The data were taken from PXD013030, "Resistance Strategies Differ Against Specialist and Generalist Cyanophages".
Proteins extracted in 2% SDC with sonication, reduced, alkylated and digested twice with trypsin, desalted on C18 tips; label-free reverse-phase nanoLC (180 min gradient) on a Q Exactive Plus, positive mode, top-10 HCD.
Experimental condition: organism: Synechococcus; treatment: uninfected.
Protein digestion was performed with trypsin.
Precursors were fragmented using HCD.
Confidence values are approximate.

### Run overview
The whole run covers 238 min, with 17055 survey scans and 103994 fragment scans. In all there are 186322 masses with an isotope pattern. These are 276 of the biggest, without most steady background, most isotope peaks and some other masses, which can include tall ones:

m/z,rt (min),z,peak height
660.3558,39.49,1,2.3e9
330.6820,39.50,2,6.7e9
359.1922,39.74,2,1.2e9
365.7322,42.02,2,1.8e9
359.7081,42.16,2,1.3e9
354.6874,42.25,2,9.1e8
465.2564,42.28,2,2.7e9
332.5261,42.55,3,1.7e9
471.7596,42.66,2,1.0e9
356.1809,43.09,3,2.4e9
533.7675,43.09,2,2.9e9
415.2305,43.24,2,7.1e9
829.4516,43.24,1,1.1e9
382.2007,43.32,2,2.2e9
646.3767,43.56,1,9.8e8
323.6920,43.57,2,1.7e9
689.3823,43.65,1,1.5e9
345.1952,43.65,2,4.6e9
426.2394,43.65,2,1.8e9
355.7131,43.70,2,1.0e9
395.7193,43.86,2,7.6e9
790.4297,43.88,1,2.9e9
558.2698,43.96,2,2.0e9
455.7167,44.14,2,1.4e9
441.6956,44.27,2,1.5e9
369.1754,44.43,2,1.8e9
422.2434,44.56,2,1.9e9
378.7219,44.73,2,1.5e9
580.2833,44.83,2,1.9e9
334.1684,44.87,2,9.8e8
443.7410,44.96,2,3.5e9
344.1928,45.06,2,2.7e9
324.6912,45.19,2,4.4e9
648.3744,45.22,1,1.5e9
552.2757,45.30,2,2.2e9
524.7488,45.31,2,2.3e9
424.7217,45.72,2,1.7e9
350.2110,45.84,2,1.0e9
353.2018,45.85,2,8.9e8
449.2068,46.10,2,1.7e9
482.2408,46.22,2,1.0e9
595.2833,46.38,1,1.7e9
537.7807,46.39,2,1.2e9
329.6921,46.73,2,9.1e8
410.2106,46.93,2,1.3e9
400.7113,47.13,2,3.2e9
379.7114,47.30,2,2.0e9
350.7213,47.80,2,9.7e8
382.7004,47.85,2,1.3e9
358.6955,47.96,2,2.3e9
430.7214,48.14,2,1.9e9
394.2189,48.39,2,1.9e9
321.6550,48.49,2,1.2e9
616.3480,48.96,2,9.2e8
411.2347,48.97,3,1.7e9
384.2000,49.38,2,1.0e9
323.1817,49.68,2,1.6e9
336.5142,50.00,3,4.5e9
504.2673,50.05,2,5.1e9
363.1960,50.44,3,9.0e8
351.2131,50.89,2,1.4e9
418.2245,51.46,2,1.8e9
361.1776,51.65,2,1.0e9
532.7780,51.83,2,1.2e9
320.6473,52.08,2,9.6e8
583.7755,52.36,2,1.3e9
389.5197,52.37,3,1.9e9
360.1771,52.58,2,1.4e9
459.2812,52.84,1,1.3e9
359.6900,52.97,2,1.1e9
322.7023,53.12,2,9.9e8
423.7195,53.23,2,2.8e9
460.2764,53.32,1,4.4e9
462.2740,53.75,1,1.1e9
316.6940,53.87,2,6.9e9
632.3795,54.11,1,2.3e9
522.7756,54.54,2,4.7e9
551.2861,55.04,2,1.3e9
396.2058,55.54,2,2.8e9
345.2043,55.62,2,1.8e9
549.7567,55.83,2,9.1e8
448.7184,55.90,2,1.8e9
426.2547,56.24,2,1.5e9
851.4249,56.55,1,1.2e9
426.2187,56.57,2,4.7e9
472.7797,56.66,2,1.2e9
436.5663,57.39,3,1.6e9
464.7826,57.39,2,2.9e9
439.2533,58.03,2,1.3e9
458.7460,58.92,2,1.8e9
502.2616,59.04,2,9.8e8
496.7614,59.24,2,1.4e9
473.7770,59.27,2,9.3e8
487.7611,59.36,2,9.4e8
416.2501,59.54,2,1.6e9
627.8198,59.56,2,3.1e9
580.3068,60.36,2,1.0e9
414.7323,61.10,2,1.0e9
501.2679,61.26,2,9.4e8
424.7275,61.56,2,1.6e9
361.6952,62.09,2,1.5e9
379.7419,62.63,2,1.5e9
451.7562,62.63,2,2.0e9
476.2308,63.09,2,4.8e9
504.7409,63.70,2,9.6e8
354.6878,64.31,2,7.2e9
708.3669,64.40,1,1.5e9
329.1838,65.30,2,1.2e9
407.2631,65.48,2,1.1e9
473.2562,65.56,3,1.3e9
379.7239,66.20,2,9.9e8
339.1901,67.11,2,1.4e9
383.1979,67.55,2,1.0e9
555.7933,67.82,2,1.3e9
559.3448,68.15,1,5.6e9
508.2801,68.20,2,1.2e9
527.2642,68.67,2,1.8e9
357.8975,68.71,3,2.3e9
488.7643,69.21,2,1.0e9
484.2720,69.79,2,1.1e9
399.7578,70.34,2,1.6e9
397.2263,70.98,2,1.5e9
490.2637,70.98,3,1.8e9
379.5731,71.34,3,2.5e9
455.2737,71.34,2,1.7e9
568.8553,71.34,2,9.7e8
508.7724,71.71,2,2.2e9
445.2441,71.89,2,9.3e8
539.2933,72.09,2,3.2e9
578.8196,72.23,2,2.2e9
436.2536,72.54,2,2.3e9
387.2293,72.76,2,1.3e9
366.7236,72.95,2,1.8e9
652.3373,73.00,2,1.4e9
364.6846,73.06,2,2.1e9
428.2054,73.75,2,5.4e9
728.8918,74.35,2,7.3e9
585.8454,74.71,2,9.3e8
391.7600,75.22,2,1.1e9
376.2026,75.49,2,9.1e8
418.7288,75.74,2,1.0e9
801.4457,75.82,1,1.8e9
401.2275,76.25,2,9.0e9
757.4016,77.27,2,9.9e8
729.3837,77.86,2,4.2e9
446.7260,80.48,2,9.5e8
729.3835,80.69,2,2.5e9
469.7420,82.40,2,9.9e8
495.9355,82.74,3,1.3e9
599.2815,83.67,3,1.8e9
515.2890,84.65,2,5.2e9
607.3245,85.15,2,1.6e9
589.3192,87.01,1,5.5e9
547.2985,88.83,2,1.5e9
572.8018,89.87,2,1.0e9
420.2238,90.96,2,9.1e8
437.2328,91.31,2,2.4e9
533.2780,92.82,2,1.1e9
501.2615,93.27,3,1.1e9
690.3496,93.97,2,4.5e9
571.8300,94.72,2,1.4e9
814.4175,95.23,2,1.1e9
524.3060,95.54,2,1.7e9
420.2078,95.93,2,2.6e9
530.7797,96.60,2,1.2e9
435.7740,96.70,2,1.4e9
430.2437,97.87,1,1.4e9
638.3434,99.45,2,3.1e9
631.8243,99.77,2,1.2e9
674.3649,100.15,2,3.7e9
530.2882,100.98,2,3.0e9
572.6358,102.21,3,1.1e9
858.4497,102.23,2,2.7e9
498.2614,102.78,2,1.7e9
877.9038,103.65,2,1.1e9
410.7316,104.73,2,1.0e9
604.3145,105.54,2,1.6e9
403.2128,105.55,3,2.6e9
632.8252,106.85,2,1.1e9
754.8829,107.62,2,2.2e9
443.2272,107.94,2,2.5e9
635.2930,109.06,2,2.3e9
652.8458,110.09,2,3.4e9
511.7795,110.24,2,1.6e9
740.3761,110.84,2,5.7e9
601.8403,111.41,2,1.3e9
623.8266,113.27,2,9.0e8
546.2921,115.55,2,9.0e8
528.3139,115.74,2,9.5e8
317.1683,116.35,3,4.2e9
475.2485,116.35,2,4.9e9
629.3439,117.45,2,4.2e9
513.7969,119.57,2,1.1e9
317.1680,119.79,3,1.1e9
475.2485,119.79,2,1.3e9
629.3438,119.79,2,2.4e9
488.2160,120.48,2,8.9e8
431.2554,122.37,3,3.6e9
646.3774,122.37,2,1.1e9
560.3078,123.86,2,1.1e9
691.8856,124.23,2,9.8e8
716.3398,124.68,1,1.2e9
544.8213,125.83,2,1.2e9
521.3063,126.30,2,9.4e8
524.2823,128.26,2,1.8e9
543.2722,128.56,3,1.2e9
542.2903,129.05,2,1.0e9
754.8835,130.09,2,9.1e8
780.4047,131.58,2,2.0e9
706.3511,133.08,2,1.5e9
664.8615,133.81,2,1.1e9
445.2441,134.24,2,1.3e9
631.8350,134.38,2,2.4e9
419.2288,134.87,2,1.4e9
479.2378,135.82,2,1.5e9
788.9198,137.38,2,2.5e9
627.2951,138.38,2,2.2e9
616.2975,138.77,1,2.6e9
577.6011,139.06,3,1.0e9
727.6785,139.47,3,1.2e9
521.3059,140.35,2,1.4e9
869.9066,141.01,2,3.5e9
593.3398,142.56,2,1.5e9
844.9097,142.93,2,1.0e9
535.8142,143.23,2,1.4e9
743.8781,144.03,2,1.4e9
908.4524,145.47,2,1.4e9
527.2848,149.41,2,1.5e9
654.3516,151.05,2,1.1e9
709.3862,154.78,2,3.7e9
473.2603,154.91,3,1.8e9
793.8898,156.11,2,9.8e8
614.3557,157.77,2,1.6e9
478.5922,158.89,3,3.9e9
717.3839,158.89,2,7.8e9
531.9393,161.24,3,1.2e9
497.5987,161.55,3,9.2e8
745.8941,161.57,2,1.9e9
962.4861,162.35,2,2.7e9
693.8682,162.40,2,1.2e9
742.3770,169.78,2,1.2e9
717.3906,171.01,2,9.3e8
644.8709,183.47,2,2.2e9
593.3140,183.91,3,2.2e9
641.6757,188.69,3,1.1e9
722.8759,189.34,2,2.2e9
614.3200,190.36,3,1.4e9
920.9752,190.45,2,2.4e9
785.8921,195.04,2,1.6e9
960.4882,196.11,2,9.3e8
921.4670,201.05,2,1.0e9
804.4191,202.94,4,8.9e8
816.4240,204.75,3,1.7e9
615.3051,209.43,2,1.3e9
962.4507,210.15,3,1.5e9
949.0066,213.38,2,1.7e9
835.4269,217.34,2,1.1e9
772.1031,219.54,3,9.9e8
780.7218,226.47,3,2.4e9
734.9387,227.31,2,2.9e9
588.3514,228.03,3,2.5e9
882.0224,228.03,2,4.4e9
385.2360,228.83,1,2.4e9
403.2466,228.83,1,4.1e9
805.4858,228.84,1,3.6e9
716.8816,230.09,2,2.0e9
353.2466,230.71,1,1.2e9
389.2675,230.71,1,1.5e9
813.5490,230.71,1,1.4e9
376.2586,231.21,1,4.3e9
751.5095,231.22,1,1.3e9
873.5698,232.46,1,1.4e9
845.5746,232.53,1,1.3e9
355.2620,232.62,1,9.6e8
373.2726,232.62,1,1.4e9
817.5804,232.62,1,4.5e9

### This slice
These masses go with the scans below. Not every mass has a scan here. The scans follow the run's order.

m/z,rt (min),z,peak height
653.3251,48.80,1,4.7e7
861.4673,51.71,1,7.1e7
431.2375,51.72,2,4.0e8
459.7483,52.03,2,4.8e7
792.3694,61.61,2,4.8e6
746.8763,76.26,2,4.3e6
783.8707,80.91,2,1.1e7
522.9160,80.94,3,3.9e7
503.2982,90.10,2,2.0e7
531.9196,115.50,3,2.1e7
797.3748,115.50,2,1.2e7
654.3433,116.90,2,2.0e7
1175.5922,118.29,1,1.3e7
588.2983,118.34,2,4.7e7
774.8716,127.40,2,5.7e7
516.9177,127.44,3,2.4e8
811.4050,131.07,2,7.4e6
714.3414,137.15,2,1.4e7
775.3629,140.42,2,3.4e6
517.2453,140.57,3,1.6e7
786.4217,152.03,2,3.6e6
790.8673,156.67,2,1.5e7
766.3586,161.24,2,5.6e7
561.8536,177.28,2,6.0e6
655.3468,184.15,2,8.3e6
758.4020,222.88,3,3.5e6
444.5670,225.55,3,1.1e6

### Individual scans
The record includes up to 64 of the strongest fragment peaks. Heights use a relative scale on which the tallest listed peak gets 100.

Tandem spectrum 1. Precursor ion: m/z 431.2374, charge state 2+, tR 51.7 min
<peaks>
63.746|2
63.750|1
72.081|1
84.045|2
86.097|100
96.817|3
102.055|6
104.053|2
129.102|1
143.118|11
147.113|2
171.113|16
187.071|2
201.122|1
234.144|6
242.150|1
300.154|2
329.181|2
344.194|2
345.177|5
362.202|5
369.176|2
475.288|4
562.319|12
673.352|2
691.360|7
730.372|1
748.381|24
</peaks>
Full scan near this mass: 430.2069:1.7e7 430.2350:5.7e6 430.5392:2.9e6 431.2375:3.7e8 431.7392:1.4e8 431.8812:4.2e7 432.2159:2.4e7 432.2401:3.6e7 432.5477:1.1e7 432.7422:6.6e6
Hits:
1. LGESLQSK [very strong, 99%]
Matched peaks: 84.045 [imm(E-H2O)]; 86.097 [imm(L/I)]; 102.055 [imm(E)]; 129.102 [y1-H2O]; 143.118 [a2]; 147.113 [y1]; 171.113 [b2]; 187.071 [internal GE]; 201.122 [internal SL]; 234.144 [y2]; 242.150 [internal LQ]; 300.154 [b3]; 329.181 [internal SLQ]; 344.194 [y3-H2O]; 345.177 [y3-NH3]; 362.202 [y3]; 369.176 [b4-H2O]; 475.288 [y4]; 562.319 [y5]; 673.352 [y6-H2O]; 691.360 [y6]; 730.372 [y7-H2O]; 748.381 [y7]

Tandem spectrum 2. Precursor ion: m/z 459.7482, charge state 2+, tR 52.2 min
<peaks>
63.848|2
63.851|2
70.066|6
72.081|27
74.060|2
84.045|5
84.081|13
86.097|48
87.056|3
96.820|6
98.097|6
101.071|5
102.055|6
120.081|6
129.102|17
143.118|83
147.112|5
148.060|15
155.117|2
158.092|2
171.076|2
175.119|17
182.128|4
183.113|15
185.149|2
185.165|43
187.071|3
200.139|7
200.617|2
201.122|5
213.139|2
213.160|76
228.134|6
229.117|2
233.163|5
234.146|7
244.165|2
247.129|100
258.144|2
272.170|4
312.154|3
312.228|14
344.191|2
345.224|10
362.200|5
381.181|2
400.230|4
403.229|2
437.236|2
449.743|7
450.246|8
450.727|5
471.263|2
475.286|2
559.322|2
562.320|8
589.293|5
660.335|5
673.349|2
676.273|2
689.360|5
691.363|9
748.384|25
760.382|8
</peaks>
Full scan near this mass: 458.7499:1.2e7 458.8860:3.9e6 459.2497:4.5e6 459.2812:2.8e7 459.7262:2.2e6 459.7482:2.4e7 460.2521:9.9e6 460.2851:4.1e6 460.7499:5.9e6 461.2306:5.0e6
Relative to scan 1, this peptide measures about 57.02 Da heavier. Shared peaks include scan 1's y1, y2, y3, y4, y5, y6 and y7. Shifted by that mass: that scan's b2 to 228.134.
Hits:
1. (cam)-LGESLQSK [moderate, 70%]
2. anything else [very weak, 30%]
Matched peaks: 84.045 [imm(E-H2O)]; 84.081 [imm(K-NH3)]; 86.097 [imm(L/I)]; 101.071 [imm(Q)]; 102.055 [imm(E)]; 129.102 [y1-H2O]; 143.118 [a1]; 147.112 [y1]; 200.139 [a2]; 228.134 [b2]; 234.146 [y2]; 344.191 [y3-H2O]; 362.200 [y3]; 475.286 [y4]; 562.320 [y5]; 673.349 [y6-H2O]; 691.363 [y6]; 748.384 [y7]

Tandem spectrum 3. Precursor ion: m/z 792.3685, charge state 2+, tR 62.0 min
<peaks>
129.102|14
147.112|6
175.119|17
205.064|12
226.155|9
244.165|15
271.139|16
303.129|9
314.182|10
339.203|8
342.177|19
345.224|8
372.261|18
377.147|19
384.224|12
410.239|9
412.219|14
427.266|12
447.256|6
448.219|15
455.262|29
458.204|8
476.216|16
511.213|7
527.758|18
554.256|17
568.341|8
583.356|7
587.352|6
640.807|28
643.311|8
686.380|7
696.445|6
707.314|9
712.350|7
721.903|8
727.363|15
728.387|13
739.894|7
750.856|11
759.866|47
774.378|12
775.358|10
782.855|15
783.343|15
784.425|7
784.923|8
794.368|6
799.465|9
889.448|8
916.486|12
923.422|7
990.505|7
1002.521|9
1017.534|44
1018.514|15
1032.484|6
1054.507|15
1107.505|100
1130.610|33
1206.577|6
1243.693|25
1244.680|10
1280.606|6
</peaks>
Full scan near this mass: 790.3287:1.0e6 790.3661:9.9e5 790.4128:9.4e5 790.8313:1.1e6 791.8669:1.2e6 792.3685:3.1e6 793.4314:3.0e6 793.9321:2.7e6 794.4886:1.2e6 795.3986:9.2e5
Hits:
1. SGGTPEPHLGM(ox)EQAR selected as M+1 [moderate, 65%]
2. anything else [very weak, 35%]
Matched peaks: 175.119 [y1]; 303.129 [b4]; 511.213 [b6-H2O]; 527.758 [y9^2]; 640.807 [y11^2]; 643.311 [y6-CH4SO]; 707.314 [y6]; 759.866 [parent-CH4SO^2]; 782.855 [parent-H2O^2]; 990.505 [y9-CH4SO]; 1054.507 [y9]; 1280.606 [y11]

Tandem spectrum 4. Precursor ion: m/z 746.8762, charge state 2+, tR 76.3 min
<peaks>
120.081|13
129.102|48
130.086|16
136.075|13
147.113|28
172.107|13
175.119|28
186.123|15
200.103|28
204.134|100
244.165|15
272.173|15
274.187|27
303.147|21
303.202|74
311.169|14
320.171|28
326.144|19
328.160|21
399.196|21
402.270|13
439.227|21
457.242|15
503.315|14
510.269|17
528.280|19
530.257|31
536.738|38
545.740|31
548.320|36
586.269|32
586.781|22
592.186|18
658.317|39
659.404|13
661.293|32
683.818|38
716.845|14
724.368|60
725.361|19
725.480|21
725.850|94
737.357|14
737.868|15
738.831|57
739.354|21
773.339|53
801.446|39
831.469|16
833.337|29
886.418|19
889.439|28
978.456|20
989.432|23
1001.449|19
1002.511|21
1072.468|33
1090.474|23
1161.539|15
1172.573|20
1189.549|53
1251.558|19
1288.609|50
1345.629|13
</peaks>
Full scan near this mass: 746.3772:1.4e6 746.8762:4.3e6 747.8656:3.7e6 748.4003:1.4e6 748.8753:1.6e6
Hits:
1. YRPEDGDGVTVVGK selected as M+1 [very strong, 99%]
Matched peaks: 129.102 [y1-H2O]; 130.086 [y1-NH3]; 136.075 [imm(Y)]; 147.113 [y1]; 186.123 [y2-H2O]; 204.134 [y2]; 303.147 [b2-NH3]; 303.202 [y3]; 320.171 [b2]; 402.270 [y4]; 503.315 [y5]; 536.738 [b10-H2O^2]; 545.740 [b10^2]; 586.269 [b11-H2O^2]; 659.404 [y7]; 661.293 [b5]; 737.357 [parent-H2O^2]; 737.868 [parent-NH3^2]; 833.337 [b7]; 989.432 [b9]; 1072.468 [b10-H2O]; 1090.474 [b10]; 1172.573 [y12]; 1189.549 [b11]; 1288.609 [b12]; 1345.629 [b13]

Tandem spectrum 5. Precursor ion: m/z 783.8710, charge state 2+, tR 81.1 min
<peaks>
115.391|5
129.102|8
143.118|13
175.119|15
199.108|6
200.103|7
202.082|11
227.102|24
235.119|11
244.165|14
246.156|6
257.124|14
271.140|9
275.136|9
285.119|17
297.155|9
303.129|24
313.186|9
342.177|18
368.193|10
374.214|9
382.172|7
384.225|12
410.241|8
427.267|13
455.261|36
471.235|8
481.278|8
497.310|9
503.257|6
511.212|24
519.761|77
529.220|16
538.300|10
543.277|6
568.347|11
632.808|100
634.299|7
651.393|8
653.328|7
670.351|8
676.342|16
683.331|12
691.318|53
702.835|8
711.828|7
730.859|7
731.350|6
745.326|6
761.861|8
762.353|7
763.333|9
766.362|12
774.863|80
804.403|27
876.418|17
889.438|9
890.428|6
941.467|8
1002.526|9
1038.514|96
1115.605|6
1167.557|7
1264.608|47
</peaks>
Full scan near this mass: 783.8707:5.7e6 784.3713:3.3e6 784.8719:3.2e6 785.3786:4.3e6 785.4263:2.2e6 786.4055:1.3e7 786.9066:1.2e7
Hits:
1. SGGTPEPHLGMEQAR [very strong, 99%]
Matched peaks: 175.119 [y1]; 199.108 [internal TP]; 200.103 [internal QA]; 202.082 [b3]; 227.102 [internal PE]; 235.119 [internal PH]; 246.156 [y2]; 275.136 [a4]; 285.119 [b4-H2O]; 303.129 [b4]; 374.214 [y3]; 382.172 [b8^2]; 471.235 [y8^2]; 503.257 [y4]; 511.212 [b6-H2O]; 519.761 [y9^2]; 529.220 [b6]; 632.808 [y11^2]; 634.299 [y5]; 683.331 [y12^2]; 691.318 [y6]; 702.835 [y13-H2O^2]; 731.350 [y14-H2O^2]; 745.326 [b8-H2O]; 763.333 [b8]; 774.863 [parent-H2O^2]; 804.403 [y7]; 876.418 [b9]; 941.467 [y8]; 1038.514 [y9]; 1167.557 [y10]; 1264.608 [y11]

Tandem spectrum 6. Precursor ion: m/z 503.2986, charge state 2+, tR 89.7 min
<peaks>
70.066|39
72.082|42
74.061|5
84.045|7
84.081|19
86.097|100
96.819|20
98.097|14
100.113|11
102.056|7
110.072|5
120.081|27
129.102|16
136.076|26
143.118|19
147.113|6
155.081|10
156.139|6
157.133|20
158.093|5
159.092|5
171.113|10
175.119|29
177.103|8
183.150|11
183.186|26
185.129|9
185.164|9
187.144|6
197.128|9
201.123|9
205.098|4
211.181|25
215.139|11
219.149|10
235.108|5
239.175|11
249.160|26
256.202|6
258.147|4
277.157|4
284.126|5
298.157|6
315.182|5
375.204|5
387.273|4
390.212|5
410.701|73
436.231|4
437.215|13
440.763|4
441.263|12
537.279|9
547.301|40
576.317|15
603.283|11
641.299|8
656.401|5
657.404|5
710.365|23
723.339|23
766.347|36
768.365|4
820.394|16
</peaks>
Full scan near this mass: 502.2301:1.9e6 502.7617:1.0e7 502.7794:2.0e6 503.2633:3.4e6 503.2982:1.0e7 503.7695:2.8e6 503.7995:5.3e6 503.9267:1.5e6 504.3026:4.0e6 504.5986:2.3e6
Hits: no reliable match

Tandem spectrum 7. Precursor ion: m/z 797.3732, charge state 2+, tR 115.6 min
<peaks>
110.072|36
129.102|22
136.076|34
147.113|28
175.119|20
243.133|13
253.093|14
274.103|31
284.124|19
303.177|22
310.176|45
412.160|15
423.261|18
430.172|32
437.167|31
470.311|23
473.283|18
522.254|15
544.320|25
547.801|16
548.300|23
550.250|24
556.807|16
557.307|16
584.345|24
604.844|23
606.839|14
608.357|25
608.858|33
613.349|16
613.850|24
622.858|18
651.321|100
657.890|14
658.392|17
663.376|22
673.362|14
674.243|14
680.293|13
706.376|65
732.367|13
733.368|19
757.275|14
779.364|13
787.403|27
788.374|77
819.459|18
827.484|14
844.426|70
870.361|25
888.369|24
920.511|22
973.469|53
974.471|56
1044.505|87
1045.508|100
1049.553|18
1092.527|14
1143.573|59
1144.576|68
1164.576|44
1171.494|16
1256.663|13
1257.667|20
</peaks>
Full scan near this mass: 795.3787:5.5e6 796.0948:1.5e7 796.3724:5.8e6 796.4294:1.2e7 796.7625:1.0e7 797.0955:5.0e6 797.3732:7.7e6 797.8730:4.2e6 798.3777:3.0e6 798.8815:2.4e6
Hits:
1. EYHDETLPADIYK [very strong, 99%]
Matched peaks: 110.072 [imm(H)]; 129.102 [y1-H2O]; 136.076 [imm(Y)]; 147.113 [y1]; 284.124 [internal PAD]; 310.176 [y2]; 412.160 [b3-H2O]; 423.261 [y3]; 430.172 [b3]; 651.321 [y11^2]; 674.243 [b5]; 706.376 [y6]; 757.275 [b6-H2O]; 788.374 [parent-H2O^2]; 819.459 [y7]; 870.361 [b7-H2O]; 888.369 [b7]; 920.511 [y8]; 1049.553 [y9]; 1164.576 [y10]; 1171.494 [b10]
Likely interfering peptide: RVTINKDTTTIVAEGNEAAVGAR, 3+, precursor 796.09. Ions: 175.119 [y1]; 303.177 [y3]; 470.311 [b4]; 473.283 [y5]; 544.320 [y6]; 673.362 [y7]; 787.403 [y8]; 844.426 [y9]; 973.469 [y10]; 1044.505 [y11]; 1143.573 [y12]; 1256.663 [y13]

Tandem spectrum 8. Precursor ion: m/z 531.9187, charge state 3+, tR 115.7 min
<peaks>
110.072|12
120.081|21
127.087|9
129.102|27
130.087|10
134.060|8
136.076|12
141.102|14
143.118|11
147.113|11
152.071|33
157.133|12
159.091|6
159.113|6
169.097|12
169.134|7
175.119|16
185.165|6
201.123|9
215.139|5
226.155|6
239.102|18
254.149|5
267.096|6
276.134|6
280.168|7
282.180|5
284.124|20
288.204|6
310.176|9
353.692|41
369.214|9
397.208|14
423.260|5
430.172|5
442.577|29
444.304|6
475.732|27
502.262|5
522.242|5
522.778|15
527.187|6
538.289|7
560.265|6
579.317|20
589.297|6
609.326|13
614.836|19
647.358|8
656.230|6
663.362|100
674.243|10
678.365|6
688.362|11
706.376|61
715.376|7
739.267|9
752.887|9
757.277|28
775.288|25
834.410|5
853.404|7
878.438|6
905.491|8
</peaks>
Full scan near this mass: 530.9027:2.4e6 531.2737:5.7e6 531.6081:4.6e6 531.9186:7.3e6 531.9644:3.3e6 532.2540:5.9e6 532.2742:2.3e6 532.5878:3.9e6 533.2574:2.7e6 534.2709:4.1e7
The same neutral mass as scan 7, in a different charge state and at about the same time. Shared peaks include scan 7's b3, b5, y1, y2, y3 and y6.
Hits:
1. EYHDETLPADIYK [very strong, 99%]
Matched peaks: 110.072 [imm(H)]; 129.102 [y1-H2O]; 130.087 [y1-NH3]; 136.076 [imm(Y)]; 147.113 [y1]; 282.180 [internal LPA]; 284.124 [internal PAD]; 310.176 [y2]; 353.692 [y6^2]; 397.208 [internal LPAD]; 423.260 [y3]; 430.172 [b3]; 527.187 [b4-H2O]; 538.289 [y4]; 609.326 [y5]; 656.230 [b5-H2O]; 674.243 [b5]; 688.362 [y6-H2O]; 706.376 [y6]; 757.277 [b6-H2O]; 775.288 [b6]

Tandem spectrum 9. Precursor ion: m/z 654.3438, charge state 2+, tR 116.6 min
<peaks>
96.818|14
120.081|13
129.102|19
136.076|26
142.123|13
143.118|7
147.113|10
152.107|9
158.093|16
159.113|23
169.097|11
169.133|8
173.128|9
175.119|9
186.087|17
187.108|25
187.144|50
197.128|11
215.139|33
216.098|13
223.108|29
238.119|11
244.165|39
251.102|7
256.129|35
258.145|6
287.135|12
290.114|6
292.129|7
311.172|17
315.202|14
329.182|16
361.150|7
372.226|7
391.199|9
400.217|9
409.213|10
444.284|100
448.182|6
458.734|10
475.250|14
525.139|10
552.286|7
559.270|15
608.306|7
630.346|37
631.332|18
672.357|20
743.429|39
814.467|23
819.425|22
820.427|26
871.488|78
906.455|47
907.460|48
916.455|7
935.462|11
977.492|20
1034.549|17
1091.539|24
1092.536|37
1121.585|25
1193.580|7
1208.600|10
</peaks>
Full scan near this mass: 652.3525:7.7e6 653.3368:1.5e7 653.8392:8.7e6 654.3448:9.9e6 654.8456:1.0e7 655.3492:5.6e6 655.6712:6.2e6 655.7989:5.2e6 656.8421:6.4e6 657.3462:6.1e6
Hits:
1. VSSYGALADPSLK [very strong, 99%]
Matched peaks: 129.102 [y1-H2O]; 136.076 [imm(Y)]; 147.113 [y1]; 159.113 [a2]; 169.097 [b2-H2O]; 187.108 [b2]; 256.129 [b3-H2O]; 292.129 [internal YGA]; 444.284 [y4]; 552.286 [y11-H2O^2]; 630.346 [y6]; 743.429 [y7]; 814.467 [y8]; 871.488 [y9]; 1034.549 [y10]; 1121.585 [y11]

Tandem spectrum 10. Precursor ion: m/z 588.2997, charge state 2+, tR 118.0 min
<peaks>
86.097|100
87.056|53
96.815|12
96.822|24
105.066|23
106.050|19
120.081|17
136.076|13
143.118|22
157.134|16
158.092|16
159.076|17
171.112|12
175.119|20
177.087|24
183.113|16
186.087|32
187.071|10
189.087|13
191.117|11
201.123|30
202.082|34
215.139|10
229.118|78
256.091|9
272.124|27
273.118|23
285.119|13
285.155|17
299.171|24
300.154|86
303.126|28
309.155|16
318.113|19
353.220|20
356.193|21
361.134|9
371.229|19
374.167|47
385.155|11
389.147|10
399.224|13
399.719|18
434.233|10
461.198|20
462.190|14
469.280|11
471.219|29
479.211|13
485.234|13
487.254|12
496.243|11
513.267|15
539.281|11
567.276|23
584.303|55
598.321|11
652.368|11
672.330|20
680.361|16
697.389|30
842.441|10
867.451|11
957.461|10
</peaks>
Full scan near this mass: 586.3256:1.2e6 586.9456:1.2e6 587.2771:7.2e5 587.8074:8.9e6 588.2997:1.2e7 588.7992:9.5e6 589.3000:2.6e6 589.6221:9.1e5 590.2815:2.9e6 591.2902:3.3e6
Hits:
1. LDAVNAITSNAS [very strong, 99%]
Matched peaks: 86.097 [imm(L/I)]; 87.056 [imm(N)]; 106.050 [y1]; 143.118 [internal AV-CO]; 158.092 [internal NA-CO]; 159.076 [y2-H2O]; 171.112 [internal AV]; 177.087 [y2]; 186.087 [internal NA]; 187.071 [internal DA]; 189.087 [internal TS]; 201.123 [a2]; 202.082 [internal SN]; 215.139 [internal IT]; 229.118 [b2]; 273.118 [y3-H2O]; 285.155 [internal AVN]; 299.171 [internal NAI]; 300.154 [b3]; 356.193 [internal AVNA]; 361.134 [y4-NH3]; 371.229 [a4]; 374.167 [internal TSNA]; 399.224 [b4]; 461.198 [y5-H2O]; 479.211 [y5]; 496.243 [b5-NH3]; 513.267 [b5]; 567.276 [b6-NH3]; 584.303 [b6]; 680.361 [b7-NH3]; 697.389 [b7]; 867.451 [b9-H2O]

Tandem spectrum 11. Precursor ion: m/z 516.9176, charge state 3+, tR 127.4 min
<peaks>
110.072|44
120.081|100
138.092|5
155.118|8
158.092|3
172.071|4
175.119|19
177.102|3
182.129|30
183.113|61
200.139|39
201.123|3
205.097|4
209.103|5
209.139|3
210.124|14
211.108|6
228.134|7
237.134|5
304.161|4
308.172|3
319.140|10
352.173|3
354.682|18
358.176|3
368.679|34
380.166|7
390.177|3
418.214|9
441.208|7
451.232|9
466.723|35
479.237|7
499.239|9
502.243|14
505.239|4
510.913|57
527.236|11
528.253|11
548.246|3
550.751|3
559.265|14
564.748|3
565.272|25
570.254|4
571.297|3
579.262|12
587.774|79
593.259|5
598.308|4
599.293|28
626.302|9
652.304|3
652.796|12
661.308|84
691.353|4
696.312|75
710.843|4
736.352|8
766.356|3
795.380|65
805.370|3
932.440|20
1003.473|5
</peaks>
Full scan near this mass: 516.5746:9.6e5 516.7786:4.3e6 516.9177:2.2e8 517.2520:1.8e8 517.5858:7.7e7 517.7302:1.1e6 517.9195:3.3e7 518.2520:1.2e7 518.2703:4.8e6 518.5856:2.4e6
Hits:
1. QVFGNAHVMNFER [very strong, 99%]
Matched peaks: 110.072 [imm(H)]; 120.081 [imm(F)]; 158.092 [y1-NH3]; 172.071 [internal GN]; 175.119 [y1]; 177.102 [internal FG-CO]; 200.139 [a2]; 205.097 [internal FG]; 209.103 [internal AH]; 209.139 [internal HV-CO]; 210.124 [b2-H2O]; 211.108 [b2-NH3]; 228.134 [b2]; 237.134 [internal HV]; 304.161 [y2]; 308.172 [internal AHV]; 319.140 [internal FGN]; 358.176 [b3-NH3]; 368.679 [b7-H2O^2]; 380.166 [internal GNAH]; 390.177 [internal FGNA]; 418.214 [b8-H2O^2]; 441.208 [y11^3]; 451.232 [y3]; 466.723 [y7^2]; 502.243 [y8^2]; 510.913 [parent-H2O^3]; 528.253 [b5-H2O]; 548.246 [y4-NH3]; 550.751 [y9-NH3^2]; 559.265 [y9^2]; 565.272 [y4]; 579.262 [y10-NH3^2]; 587.774 [y10^2]; 599.293 [b6-H2O]; 652.304 [y11-H2O^2]; 652.796 [y11-NH3^2]; 661.308 [y11^2]; 696.312 [y5]; 710.843 [y12^2]; 736.352 [b7-H2O]; 795.380 [y6]; 932.440 [y7]; 1003.473 [y8]

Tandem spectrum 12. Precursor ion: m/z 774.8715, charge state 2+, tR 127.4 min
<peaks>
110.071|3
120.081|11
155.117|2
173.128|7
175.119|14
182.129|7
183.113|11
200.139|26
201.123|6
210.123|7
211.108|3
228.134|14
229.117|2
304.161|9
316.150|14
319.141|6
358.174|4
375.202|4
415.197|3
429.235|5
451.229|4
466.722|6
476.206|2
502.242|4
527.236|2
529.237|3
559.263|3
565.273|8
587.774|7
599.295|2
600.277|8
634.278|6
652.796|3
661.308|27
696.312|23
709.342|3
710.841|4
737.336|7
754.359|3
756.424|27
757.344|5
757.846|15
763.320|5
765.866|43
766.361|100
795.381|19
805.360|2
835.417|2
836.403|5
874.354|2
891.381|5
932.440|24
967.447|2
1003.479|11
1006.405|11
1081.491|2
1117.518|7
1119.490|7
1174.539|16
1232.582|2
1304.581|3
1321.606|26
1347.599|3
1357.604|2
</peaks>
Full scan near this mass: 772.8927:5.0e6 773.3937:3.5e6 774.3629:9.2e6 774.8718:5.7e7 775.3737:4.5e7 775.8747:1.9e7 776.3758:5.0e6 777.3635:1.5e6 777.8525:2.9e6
The same neutral mass as scan 11, in a different charge state and at about the same time. Shared peaks include scan 11's y7, y7^2, y8, y8^2, y9^2, y10^2, y11^2 and y12^2.
Hits:
1. QVFGNAHVMNFER [very strong, 99%]
Matched peaks: 110.071 [imm(H)]; 120.081 [imm(F)]; 175.119 [y1]; 200.139 [a2]; 210.123 [b2-H2O]; 211.108 [b2-NH3]; 228.134 [b2]; 304.161 [y2]; 319.141 [internal FGN]; 358.174 [b3-NH3]; 375.202 [b3]; 415.197 [b4-NH3]; 451.229 [y3]; 466.722 [y7^2]; 502.242 [y8^2]; 529.237 [b5-NH3]; 559.263 [y9^2]; 565.273 [y4]; 587.774 [y10^2]; 599.295 [b6-H2O]; 600.277 [b6-NH3]; 652.796 [y11-NH3^2]; 661.308 [y11^2]; 696.312 [y5]; 710.841 [y12^2]; 737.336 [b7-NH3]; 754.359 [b7]; 765.866 [parent-H2O^2]; 766.361 [parent-NH3^2]; 795.381 [y6]; 835.417 [b8-H2O]; 836.403 [b8-NH3]; 932.440 [y7]; 967.447 [b9-NH3]; 1003.479 [y8]; 1081.491 [b10-NH3]; 1117.518 [y9]; 1174.539 [y10]; 1304.581 [y11-NH3]; 1321.606 [y11]; 1357.604 [b12-NH3]
Likely interfering peptide: SLDLLDQEGTGDER, 2+, precursor 774.36. Ions: 201.123 [b2]; 316.150 [b3]; 429.235 [b4]; 476.206 [y4]; 634.278 [y6]; 763.320 [y7]; 891.381 [y8]; 1006.405 [y9]; 1119.490 [y10]; 1347.599 [y12]

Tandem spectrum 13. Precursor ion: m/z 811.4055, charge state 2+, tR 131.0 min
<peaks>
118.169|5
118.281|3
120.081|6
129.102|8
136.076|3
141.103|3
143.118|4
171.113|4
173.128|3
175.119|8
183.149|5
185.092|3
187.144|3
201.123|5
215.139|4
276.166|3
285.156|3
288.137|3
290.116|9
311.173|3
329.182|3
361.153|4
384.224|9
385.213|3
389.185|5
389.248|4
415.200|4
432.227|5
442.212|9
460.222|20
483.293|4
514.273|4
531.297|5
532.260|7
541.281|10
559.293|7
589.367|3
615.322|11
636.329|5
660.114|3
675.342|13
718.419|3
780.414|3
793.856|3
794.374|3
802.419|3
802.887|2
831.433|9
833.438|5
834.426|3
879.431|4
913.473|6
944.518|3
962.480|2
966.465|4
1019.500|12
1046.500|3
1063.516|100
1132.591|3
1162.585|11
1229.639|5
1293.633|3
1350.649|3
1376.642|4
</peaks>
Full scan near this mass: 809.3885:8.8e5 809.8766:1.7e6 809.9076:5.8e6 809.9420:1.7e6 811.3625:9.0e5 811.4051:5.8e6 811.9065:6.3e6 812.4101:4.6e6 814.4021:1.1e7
Hits:
1. VATGMVPSGWSATTTR [very strong, 99%]
Matched peaks: 143.118 [a2]; 171.113 [b2]; 175.119 [y1]; 185.092 [internal PS]; 276.166 [y2]; 288.137 [internal GMV]; 290.116 [internal TGM]; 311.173 [b4-H2O]; 329.182 [b4]; 361.153 [internal ATGM]; 389.185 [internal TGMV]; 415.200 [internal MVPS]; 432.227 [a5]; 442.212 [b5-H2O]; 460.222 [b5]; 531.297 [a6]; 532.260 [y10^2]; 541.281 [b6-H2O]; 559.293 [b6]; 636.329 [y6]; 802.887 [parent-NH3^2]; 879.431 [y8]; 966.465 [y9]; 1046.500 [y10-NH3]; 1063.516 [y10]; 1162.585 [y11]; 1293.633 [y12]; 1350.649 [y13]

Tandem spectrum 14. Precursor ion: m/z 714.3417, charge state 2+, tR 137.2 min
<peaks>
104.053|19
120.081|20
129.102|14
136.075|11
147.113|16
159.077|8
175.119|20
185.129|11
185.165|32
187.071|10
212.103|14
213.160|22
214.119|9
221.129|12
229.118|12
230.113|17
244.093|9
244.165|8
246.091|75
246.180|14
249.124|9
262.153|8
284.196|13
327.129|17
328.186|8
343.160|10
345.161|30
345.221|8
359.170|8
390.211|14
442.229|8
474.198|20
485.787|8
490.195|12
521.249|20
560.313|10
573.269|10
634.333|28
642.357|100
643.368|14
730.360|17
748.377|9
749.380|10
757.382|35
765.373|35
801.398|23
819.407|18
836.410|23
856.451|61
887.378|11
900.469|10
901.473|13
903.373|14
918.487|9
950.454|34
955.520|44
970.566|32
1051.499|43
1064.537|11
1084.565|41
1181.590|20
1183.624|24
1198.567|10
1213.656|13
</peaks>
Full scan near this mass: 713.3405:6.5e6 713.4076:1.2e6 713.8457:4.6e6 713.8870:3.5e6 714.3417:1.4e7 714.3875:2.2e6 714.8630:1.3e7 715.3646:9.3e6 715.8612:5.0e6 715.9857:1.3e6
Hits:
1. GATFTNAMLMQSR [very strong, 99%]
Matched peaks: 104.053 [imm(M)]; 120.081 [imm(F)]; 175.119 [y1]; 212.103 [b3-H2O]; 230.113 [b3]; 262.153 [y2]; 359.170 [b4-H2O]; 390.211 [y3]; 521.249 [y4]; 634.333 [y5]; 765.373 [y6]; 836.410 [y7]; 950.454 [y8]; 1051.499 [y9]; 1198.567 [y10]
Likely interfering peptide: MNVEVVDPAEGIR, 2+, precursor 714.86. Ions: 246.091 [b2]; 345.161 [b3]; 345.221 [y3]; 474.198 [b4]; 573.269 [b5]; 642.357 [y6]; 757.382 [y7]; 856.451 [y8]; 955.520 [y9]; 1084.565 [y10]; 1183.624 [y11]

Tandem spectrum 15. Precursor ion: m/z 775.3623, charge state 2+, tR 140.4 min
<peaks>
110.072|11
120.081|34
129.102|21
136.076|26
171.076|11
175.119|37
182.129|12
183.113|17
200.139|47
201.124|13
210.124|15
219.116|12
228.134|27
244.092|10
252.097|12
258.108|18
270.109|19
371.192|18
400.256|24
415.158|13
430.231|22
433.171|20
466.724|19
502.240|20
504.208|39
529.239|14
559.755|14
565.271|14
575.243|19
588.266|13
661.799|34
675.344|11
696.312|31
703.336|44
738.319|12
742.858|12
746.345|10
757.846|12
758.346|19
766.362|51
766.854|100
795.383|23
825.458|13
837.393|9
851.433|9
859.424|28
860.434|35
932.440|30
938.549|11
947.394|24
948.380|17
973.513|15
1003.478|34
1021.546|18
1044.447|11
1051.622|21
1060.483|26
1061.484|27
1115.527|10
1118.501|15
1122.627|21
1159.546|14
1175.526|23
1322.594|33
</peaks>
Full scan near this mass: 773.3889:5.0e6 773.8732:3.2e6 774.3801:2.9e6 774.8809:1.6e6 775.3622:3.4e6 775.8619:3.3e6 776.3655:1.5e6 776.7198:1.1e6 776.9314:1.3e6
Compared with scan 11, this peptide measures about 0.98 Da heavier. Shared peaks include scan 11's y1, y4, y5, y6, y7, y7^2, y8 and y8^2. Moved by the same mass, divided by the ion's charge: that scan's y9^2 to 559.755, y10^2 to 588.266, y11^2 to 661.799.
Hits:
1. QVFGN(deam)AHVMNFER [very strong, 99%]
Matched peaks: 110.072 [imm(H)]; 120.081 [imm(F)]; 175.119 [y1]; 200.139 [a2]; 210.124 [b2-H2O]; 228.134 [b2]; 244.092 [internal GN(deam)A]; 466.724 [y7^2]; 502.240 [y8^2]; 529.239 [b5-H2O]; 559.755 [y9^2]; 565.271 [y4]; 588.266 [y10^2]; 661.799 [y11^2]; 696.312 [y5]; 738.319 [b7-NH3]; 766.362 [parent-H2O^2]; 766.854 [parent-NH3^2]; 795.383 [y6]; 837.393 [b8-NH3]; 932.440 [y7]; 1003.478 [y8]; 1118.501 [y9]; 1175.526 [y10]; 1322.594 [y11]

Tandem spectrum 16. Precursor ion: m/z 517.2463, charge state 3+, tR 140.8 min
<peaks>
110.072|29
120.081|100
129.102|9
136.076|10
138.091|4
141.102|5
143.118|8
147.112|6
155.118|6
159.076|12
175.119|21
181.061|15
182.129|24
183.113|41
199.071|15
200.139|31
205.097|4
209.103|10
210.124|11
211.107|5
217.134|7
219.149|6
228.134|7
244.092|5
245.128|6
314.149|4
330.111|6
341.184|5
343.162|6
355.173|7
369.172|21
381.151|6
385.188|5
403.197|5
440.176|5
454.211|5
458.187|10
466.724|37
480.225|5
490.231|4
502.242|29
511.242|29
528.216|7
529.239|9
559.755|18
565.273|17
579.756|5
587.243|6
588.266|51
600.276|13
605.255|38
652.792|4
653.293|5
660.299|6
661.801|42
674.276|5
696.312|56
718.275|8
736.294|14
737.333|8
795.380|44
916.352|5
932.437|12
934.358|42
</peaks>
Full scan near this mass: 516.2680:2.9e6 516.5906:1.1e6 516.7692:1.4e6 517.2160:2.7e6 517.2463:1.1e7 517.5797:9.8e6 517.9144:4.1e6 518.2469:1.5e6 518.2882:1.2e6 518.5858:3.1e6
Same neutral mass as scan 15, at another charge and at about the same time. Shared peaks include that scan's y5, y6, y7, y7^2, y8^2, y9^2, y10^2 and y11^2.
Hits:
1. QVFGN(deam)AHVMNFER [very strong, 99%]
Matched peaks: 110.072 [imm(H)]; 120.081 [imm(F)]; 175.119 [y1]; 200.139 [a2]; 205.097 [internal FG]; 209.103 [internal AH]; 210.124 [b2-H2O]; 211.107 [b2-NH3]; 228.134 [b2]; 244.092 [internal GN(deam)A]; 369.172 [b7-H2O^2]; 381.151 [internal GN(deam)AH]; 466.724 [y7^2]; 502.242 [y8^2]; 511.242 [parent-H2O^3]; 529.239 [b5-H2O]; 559.755 [y9^2]; 565.273 [y4]; 579.756 [y10-NH3^2]; 588.266 [y10^2]; 600.276 [b6-H2O]; 652.792 [y11-H2O^2]; 653.293 [y11-NH3^2]; 661.801 [y11^2]; 696.312 [y5]; 737.333 [b7-H2O]; 795.380 [y6]; 932.437 [y7]

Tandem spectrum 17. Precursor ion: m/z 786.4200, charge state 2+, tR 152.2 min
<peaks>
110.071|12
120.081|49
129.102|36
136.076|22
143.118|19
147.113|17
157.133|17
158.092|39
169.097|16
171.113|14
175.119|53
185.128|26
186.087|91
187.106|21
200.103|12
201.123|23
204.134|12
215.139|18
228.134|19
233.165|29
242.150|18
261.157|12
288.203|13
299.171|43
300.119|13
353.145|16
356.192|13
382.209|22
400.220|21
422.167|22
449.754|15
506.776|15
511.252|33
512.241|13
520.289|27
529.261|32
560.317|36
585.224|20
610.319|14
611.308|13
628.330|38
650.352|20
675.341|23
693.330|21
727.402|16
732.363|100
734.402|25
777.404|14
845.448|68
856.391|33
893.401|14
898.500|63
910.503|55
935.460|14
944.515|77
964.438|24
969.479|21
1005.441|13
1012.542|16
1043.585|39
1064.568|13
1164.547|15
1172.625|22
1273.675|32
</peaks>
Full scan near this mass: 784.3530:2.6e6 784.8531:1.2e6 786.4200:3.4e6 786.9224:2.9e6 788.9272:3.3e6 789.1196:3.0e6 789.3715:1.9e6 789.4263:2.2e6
Hits:
1. (cam)-GALTEVVIGDGNTLR [moderate, 65%]
2. anything else [very weak, 35%]
Matched peaks: 143.118 [internal IG-CO]; 157.133 [internal AL-CO]; 158.092 [a2]; 171.113 [internal IG]; 175.119 [y1]; 185.128 [internal AL]; 186.087 [b2]; 215.139 [internal LT]; 288.203 [y2]; 299.171 [b3]; 382.209 [b4-H2O]; 400.220 [b4]; 511.252 [b5-H2O]; 529.261 [b5]; 560.317 [y5]; 610.319 [b6-H2O]; 628.330 [b6]; 675.341 [y6]; 727.402 [b7]; 732.363 [y7]; 845.448 [y8]; 944.515 [y9]; 1043.585 [y10]; 1172.625 [y11]; 1273.675 [y12]

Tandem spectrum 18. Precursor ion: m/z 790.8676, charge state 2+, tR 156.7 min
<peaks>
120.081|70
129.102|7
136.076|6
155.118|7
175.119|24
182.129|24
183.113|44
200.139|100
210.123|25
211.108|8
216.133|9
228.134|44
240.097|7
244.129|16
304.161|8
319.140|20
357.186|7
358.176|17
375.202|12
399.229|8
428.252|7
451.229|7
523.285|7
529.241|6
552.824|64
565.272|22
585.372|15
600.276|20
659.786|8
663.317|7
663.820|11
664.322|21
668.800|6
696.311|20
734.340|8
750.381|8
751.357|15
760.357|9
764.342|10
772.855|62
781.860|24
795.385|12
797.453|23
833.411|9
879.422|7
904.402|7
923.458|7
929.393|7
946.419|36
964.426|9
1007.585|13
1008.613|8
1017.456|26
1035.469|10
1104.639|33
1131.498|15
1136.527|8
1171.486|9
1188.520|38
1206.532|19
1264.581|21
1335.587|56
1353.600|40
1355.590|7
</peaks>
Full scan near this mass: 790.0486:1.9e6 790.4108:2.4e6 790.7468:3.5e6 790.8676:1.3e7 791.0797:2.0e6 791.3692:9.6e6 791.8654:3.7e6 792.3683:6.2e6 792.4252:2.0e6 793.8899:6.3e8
Relative to scan 11, the neutral mass is about 31.99 Da heavier. The peaks in common include that scan's b2, y1, y2, y3 and y4. Moved by the same mass: that scan's y7 to 964.426, y8 to 1035.469.
Hits:
1. QVFGNAH(ox)VM(ox)NFER [moderate, 75%]
2. anything else [very weak, 25%]
Matched peaks: 120.081 [imm(F)]; 175.119 [y1]; 200.139 [a2]; 210.123 [b2-H2O]; 211.108 [b2-NH3]; 228.134 [b2]; 304.161 [y2]; 319.140 [internal FGN]; 358.176 [b3-NH3]; 375.202 [b3]; 451.229 [y3]; 529.241 [b5-NH3]; 565.272 [y4]; 600.276 [b6-NH3]; 781.860 [parent-H2O^2]; 946.419 [y7-H2O]; 964.426 [y7]; 1017.456 [y8-H2O]; 1035.469 [y8]; 1131.498 [y9-H2O]; 1188.520 [y10-H2O]; 1206.532 [y10]; 1335.587 [y11-H2O]; 1353.600 [y11]

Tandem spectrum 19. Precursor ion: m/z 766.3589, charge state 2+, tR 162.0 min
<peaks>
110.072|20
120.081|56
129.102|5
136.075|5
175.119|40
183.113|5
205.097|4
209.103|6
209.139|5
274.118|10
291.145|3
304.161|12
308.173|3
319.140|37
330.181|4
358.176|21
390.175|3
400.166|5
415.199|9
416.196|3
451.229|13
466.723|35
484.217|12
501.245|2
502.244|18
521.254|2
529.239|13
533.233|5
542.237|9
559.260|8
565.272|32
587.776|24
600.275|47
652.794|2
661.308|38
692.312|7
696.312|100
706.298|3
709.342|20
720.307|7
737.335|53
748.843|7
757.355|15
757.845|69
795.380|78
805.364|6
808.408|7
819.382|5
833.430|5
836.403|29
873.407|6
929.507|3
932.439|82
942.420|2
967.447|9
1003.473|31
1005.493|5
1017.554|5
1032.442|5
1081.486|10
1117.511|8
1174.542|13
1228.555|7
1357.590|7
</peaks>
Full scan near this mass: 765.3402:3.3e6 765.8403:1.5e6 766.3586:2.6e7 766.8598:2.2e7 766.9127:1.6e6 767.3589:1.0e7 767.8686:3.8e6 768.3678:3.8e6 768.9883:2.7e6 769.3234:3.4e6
Compared with scan 12, the neutral mass is about 17.03 Da lighter. Recurring here: scan 12's y7^2, y8, y8^2, y9, y9^2, y10, y10^2 and y11^2. Moved by the same mass: scan 12's b3 to 358.176, b7 to 737.335.
Hits:
1. (pyro)-QVFGNAHVMNFER [very strong, 99%]
Matched peaks: 110.072 [imm(H)]; 120.081 [imm(F)]; 175.119 [y1]; 183.113 [a2]; 205.097 [internal FG]; 209.103 [internal AH]; 304.161 [y2]; 308.173 [internal AHV]; 319.140 [internal FGN]; 330.181 [a3]; 358.176 [b3]; 390.175 [internal FGNA]; 415.199 [b4]; 451.229 [y3]; 466.723 [y7^2]; 501.245 [a5]; 502.244 [y8^2]; 529.239 [b5]; 559.260 [y9^2]; 565.272 [y4]; 587.776 [y10^2]; 600.275 [b6]; 652.794 [y11-NH3^2]; 661.308 [y11^2]; 696.312 [y5]; 709.342 [a7]; 720.307 [b7-NH3]; 737.335 [b7]; 757.355 [parent-H2O^2]; 757.845 [parent-NH3^2]; 795.380 [y6]; 808.408 [a8]; 819.382 [b8-NH3]; 836.403 [b8]; 932.439 [y7]; 967.447 [b9]; 1003.473 [y8]; 1081.486 [b10]; 1117.511 [y9]; 1174.542 [y10]; 1228.555 [b11]; 1357.590 [b12]

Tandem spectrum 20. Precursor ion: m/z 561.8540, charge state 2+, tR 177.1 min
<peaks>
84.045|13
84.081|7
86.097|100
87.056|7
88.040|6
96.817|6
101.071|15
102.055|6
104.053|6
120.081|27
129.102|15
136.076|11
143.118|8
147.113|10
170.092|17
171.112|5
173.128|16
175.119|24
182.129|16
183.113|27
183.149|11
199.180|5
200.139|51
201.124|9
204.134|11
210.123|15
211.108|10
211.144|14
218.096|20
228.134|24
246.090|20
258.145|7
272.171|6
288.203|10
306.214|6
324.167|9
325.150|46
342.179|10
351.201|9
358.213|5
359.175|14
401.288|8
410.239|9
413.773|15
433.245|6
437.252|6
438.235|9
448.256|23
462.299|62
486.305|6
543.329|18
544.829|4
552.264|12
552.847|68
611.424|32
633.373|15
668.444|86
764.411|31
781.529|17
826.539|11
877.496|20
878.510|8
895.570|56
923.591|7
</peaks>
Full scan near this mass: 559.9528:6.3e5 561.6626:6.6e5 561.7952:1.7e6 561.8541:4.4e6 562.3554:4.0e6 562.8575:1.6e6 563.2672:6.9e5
Hits:
1. QVNLGPLLLR [very strong, 99%]
Matched peaks: 84.045 [imm(Q-NH3)]; 86.097 [imm(L/I)]; 87.056 [imm(N)]; 101.071 [a1]; 143.118 [internal LG-CO]; 171.112 [internal LG]; 175.119 [y1]; 183.149 [internal PL-CO]; 200.139 [a2]; 210.123 [b2-H2O]; 211.108 [b2-NH3]; 211.144 [internal PL]; 228.134 [b2]; 288.203 [y2]; 306.214 [y5^2]; 324.167 [b3-H2O]; 325.150 [b3-NH3]; 342.179 [b3]; 401.288 [y3]; 437.252 [b4-H2O]; 438.235 [b4-NH3]; 552.847 [parent-H2O^2]; 611.424 [y5]; 668.444 [y6]; 781.529 [y7]; 895.570 [y8]

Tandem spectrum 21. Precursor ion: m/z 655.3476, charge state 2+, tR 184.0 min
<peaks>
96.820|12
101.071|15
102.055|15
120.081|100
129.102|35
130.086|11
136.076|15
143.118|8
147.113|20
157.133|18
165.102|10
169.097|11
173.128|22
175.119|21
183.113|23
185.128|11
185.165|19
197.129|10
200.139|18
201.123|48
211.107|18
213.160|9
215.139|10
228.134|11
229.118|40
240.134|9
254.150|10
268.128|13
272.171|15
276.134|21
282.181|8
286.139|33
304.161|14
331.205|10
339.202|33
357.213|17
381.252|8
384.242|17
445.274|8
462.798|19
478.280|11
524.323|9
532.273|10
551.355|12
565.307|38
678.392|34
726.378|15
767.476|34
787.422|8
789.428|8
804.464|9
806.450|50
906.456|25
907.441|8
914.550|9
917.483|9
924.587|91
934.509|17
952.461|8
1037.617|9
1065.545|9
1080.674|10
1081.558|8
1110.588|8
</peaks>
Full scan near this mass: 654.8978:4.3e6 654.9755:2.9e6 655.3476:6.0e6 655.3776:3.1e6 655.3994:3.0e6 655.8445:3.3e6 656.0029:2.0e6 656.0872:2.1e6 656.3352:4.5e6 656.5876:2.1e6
Hits:
1. LDFQQLSFGVR [very strong, 99%]
Matched peaks: 101.071 [imm(Q)]; 120.081 [imm(F)]; 175.119 [y1]; 201.123 [a2]; 211.107 [b2-H2O]; 229.118 [b2]; 331.205 [y3]; 478.280 [y4]; 565.307 [y5]; 678.392 [y6]; 789.428 [y7-NH3]; 806.450 [y7]; 917.483 [y8-NH3]; 934.509 [y8]

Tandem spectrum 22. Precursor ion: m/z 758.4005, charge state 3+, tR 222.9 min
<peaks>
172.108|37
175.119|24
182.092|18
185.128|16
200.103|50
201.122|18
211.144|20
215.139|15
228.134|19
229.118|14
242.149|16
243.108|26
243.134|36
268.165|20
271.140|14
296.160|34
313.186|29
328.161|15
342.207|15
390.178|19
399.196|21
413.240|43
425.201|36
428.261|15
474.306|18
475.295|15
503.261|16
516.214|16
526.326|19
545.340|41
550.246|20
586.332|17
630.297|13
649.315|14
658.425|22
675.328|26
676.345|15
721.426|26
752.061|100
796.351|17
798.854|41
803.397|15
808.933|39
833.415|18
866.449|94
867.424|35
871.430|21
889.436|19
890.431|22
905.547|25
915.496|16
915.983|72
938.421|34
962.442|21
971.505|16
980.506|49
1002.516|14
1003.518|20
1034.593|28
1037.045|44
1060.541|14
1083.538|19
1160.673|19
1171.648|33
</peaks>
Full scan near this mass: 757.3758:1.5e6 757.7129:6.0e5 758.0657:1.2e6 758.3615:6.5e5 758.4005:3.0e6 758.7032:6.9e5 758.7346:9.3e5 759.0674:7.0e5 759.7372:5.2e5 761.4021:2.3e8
Hits:
1. QALEVDSSSALHEALGLYAGLK selected as M+1 [strong, 90%]
Matched peaks: 172.108 [a2]; 182.092 [b2-H2O]; 185.128 [internal AL]; 200.103 [b2]; 201.122 [internal EV-CO]; 215.139 [internal LE-CO]; 229.118 [internal EV]; 242.149 [internal ALG]; 243.134 [internal LE]; 296.160 [b3-NH3]; 313.186 [b3]; 413.240 [internal ALEV]; 425.201 [b4-NH3]; 586.332 [y11^2]; 675.328 [b13-H2O^2]; 721.426 [y7]; 752.061 [parent-H2O^3]; 808.933 [y16^2]; 866.449 [y17^2]; 905.547 [y9]; 915.983 [y18^2]; 971.505 [y19-H2O^2]; 980.506 [y19^2]; 1034.593 [y10]; 1037.045 [y20^2]; 1083.538 [b11-H2O]; 1171.648 [y11]

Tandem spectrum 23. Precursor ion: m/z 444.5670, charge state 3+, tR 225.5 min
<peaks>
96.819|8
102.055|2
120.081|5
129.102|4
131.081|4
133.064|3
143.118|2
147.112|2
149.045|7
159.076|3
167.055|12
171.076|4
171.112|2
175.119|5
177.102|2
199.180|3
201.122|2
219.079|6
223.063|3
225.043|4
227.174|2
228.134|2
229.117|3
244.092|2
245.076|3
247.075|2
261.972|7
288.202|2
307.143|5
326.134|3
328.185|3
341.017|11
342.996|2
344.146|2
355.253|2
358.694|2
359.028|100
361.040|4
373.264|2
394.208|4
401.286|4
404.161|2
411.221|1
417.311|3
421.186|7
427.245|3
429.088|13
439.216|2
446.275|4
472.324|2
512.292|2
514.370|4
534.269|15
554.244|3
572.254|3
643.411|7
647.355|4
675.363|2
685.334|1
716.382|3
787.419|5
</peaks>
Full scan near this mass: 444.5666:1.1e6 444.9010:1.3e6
Hits:
1. EDVLDILLNC(cam)K [very strong, 99%]
Matched peaks: 102.055 [a1]; 129.102 [y1-H2O]; 147.112 [y1]; 245.076 [b2]; 307.143 [y2]; 326.134 [b3-H2O]; 344.146 [b3]; 404.161 [y3-NH3]; 421.186 [y3]; 439.216 [b4-H2O]; 534.269 [y4]; 554.244 [b5-H2O]; 572.254 [b5]; 647.355 [y5]; 685.334 [b6]

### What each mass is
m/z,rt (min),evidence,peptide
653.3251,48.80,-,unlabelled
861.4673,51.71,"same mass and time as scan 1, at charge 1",LGESLQSK
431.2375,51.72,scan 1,LGESLQSK
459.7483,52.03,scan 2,(cam)-LGESLQSK (uncertain)
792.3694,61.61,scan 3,SGGTPEPHLGM(ox)EQAR selected as M+1 (uncertain)
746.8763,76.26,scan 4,YRPEDGDGVTVVGK selected as M+1
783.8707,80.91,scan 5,SGGTPEPHLGMEQAR
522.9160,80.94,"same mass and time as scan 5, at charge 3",SGGTPEPHLGMEQAR
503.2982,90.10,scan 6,unlabelled
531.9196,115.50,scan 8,EYHDETLPADIYK
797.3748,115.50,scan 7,EYHDETLPADIYK
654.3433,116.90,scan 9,VSSYGALADPSLK
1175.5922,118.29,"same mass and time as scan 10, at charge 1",LDAVNAITSNAS
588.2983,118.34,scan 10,LDAVNAITSNAS
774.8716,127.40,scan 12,QVFGNAHVMNFER
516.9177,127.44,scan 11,QVFGNAHVMNFER
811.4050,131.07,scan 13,VATGMVPSGWSATTTR
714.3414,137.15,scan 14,GATFTNAMLMQSR
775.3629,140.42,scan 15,QVFGN(deam)AHVMNFER
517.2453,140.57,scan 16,QVFGN(deam)AHVMNFER
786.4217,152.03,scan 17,(cam)-GALTEVVIGDGNTLR (uncertain)
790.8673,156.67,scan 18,QVFGNAH(ox)VM(ox)NFER (uncertain)
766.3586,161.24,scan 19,(pyro)-QVFGNAHVMNFER
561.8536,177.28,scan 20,QVNLGPLLLR
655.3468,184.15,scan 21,LDFQQLSFGVR
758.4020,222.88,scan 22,QALEVDSSSALHEALGLYAGLK selected as M+1
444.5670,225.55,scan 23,EDVLDILLNC(cam)K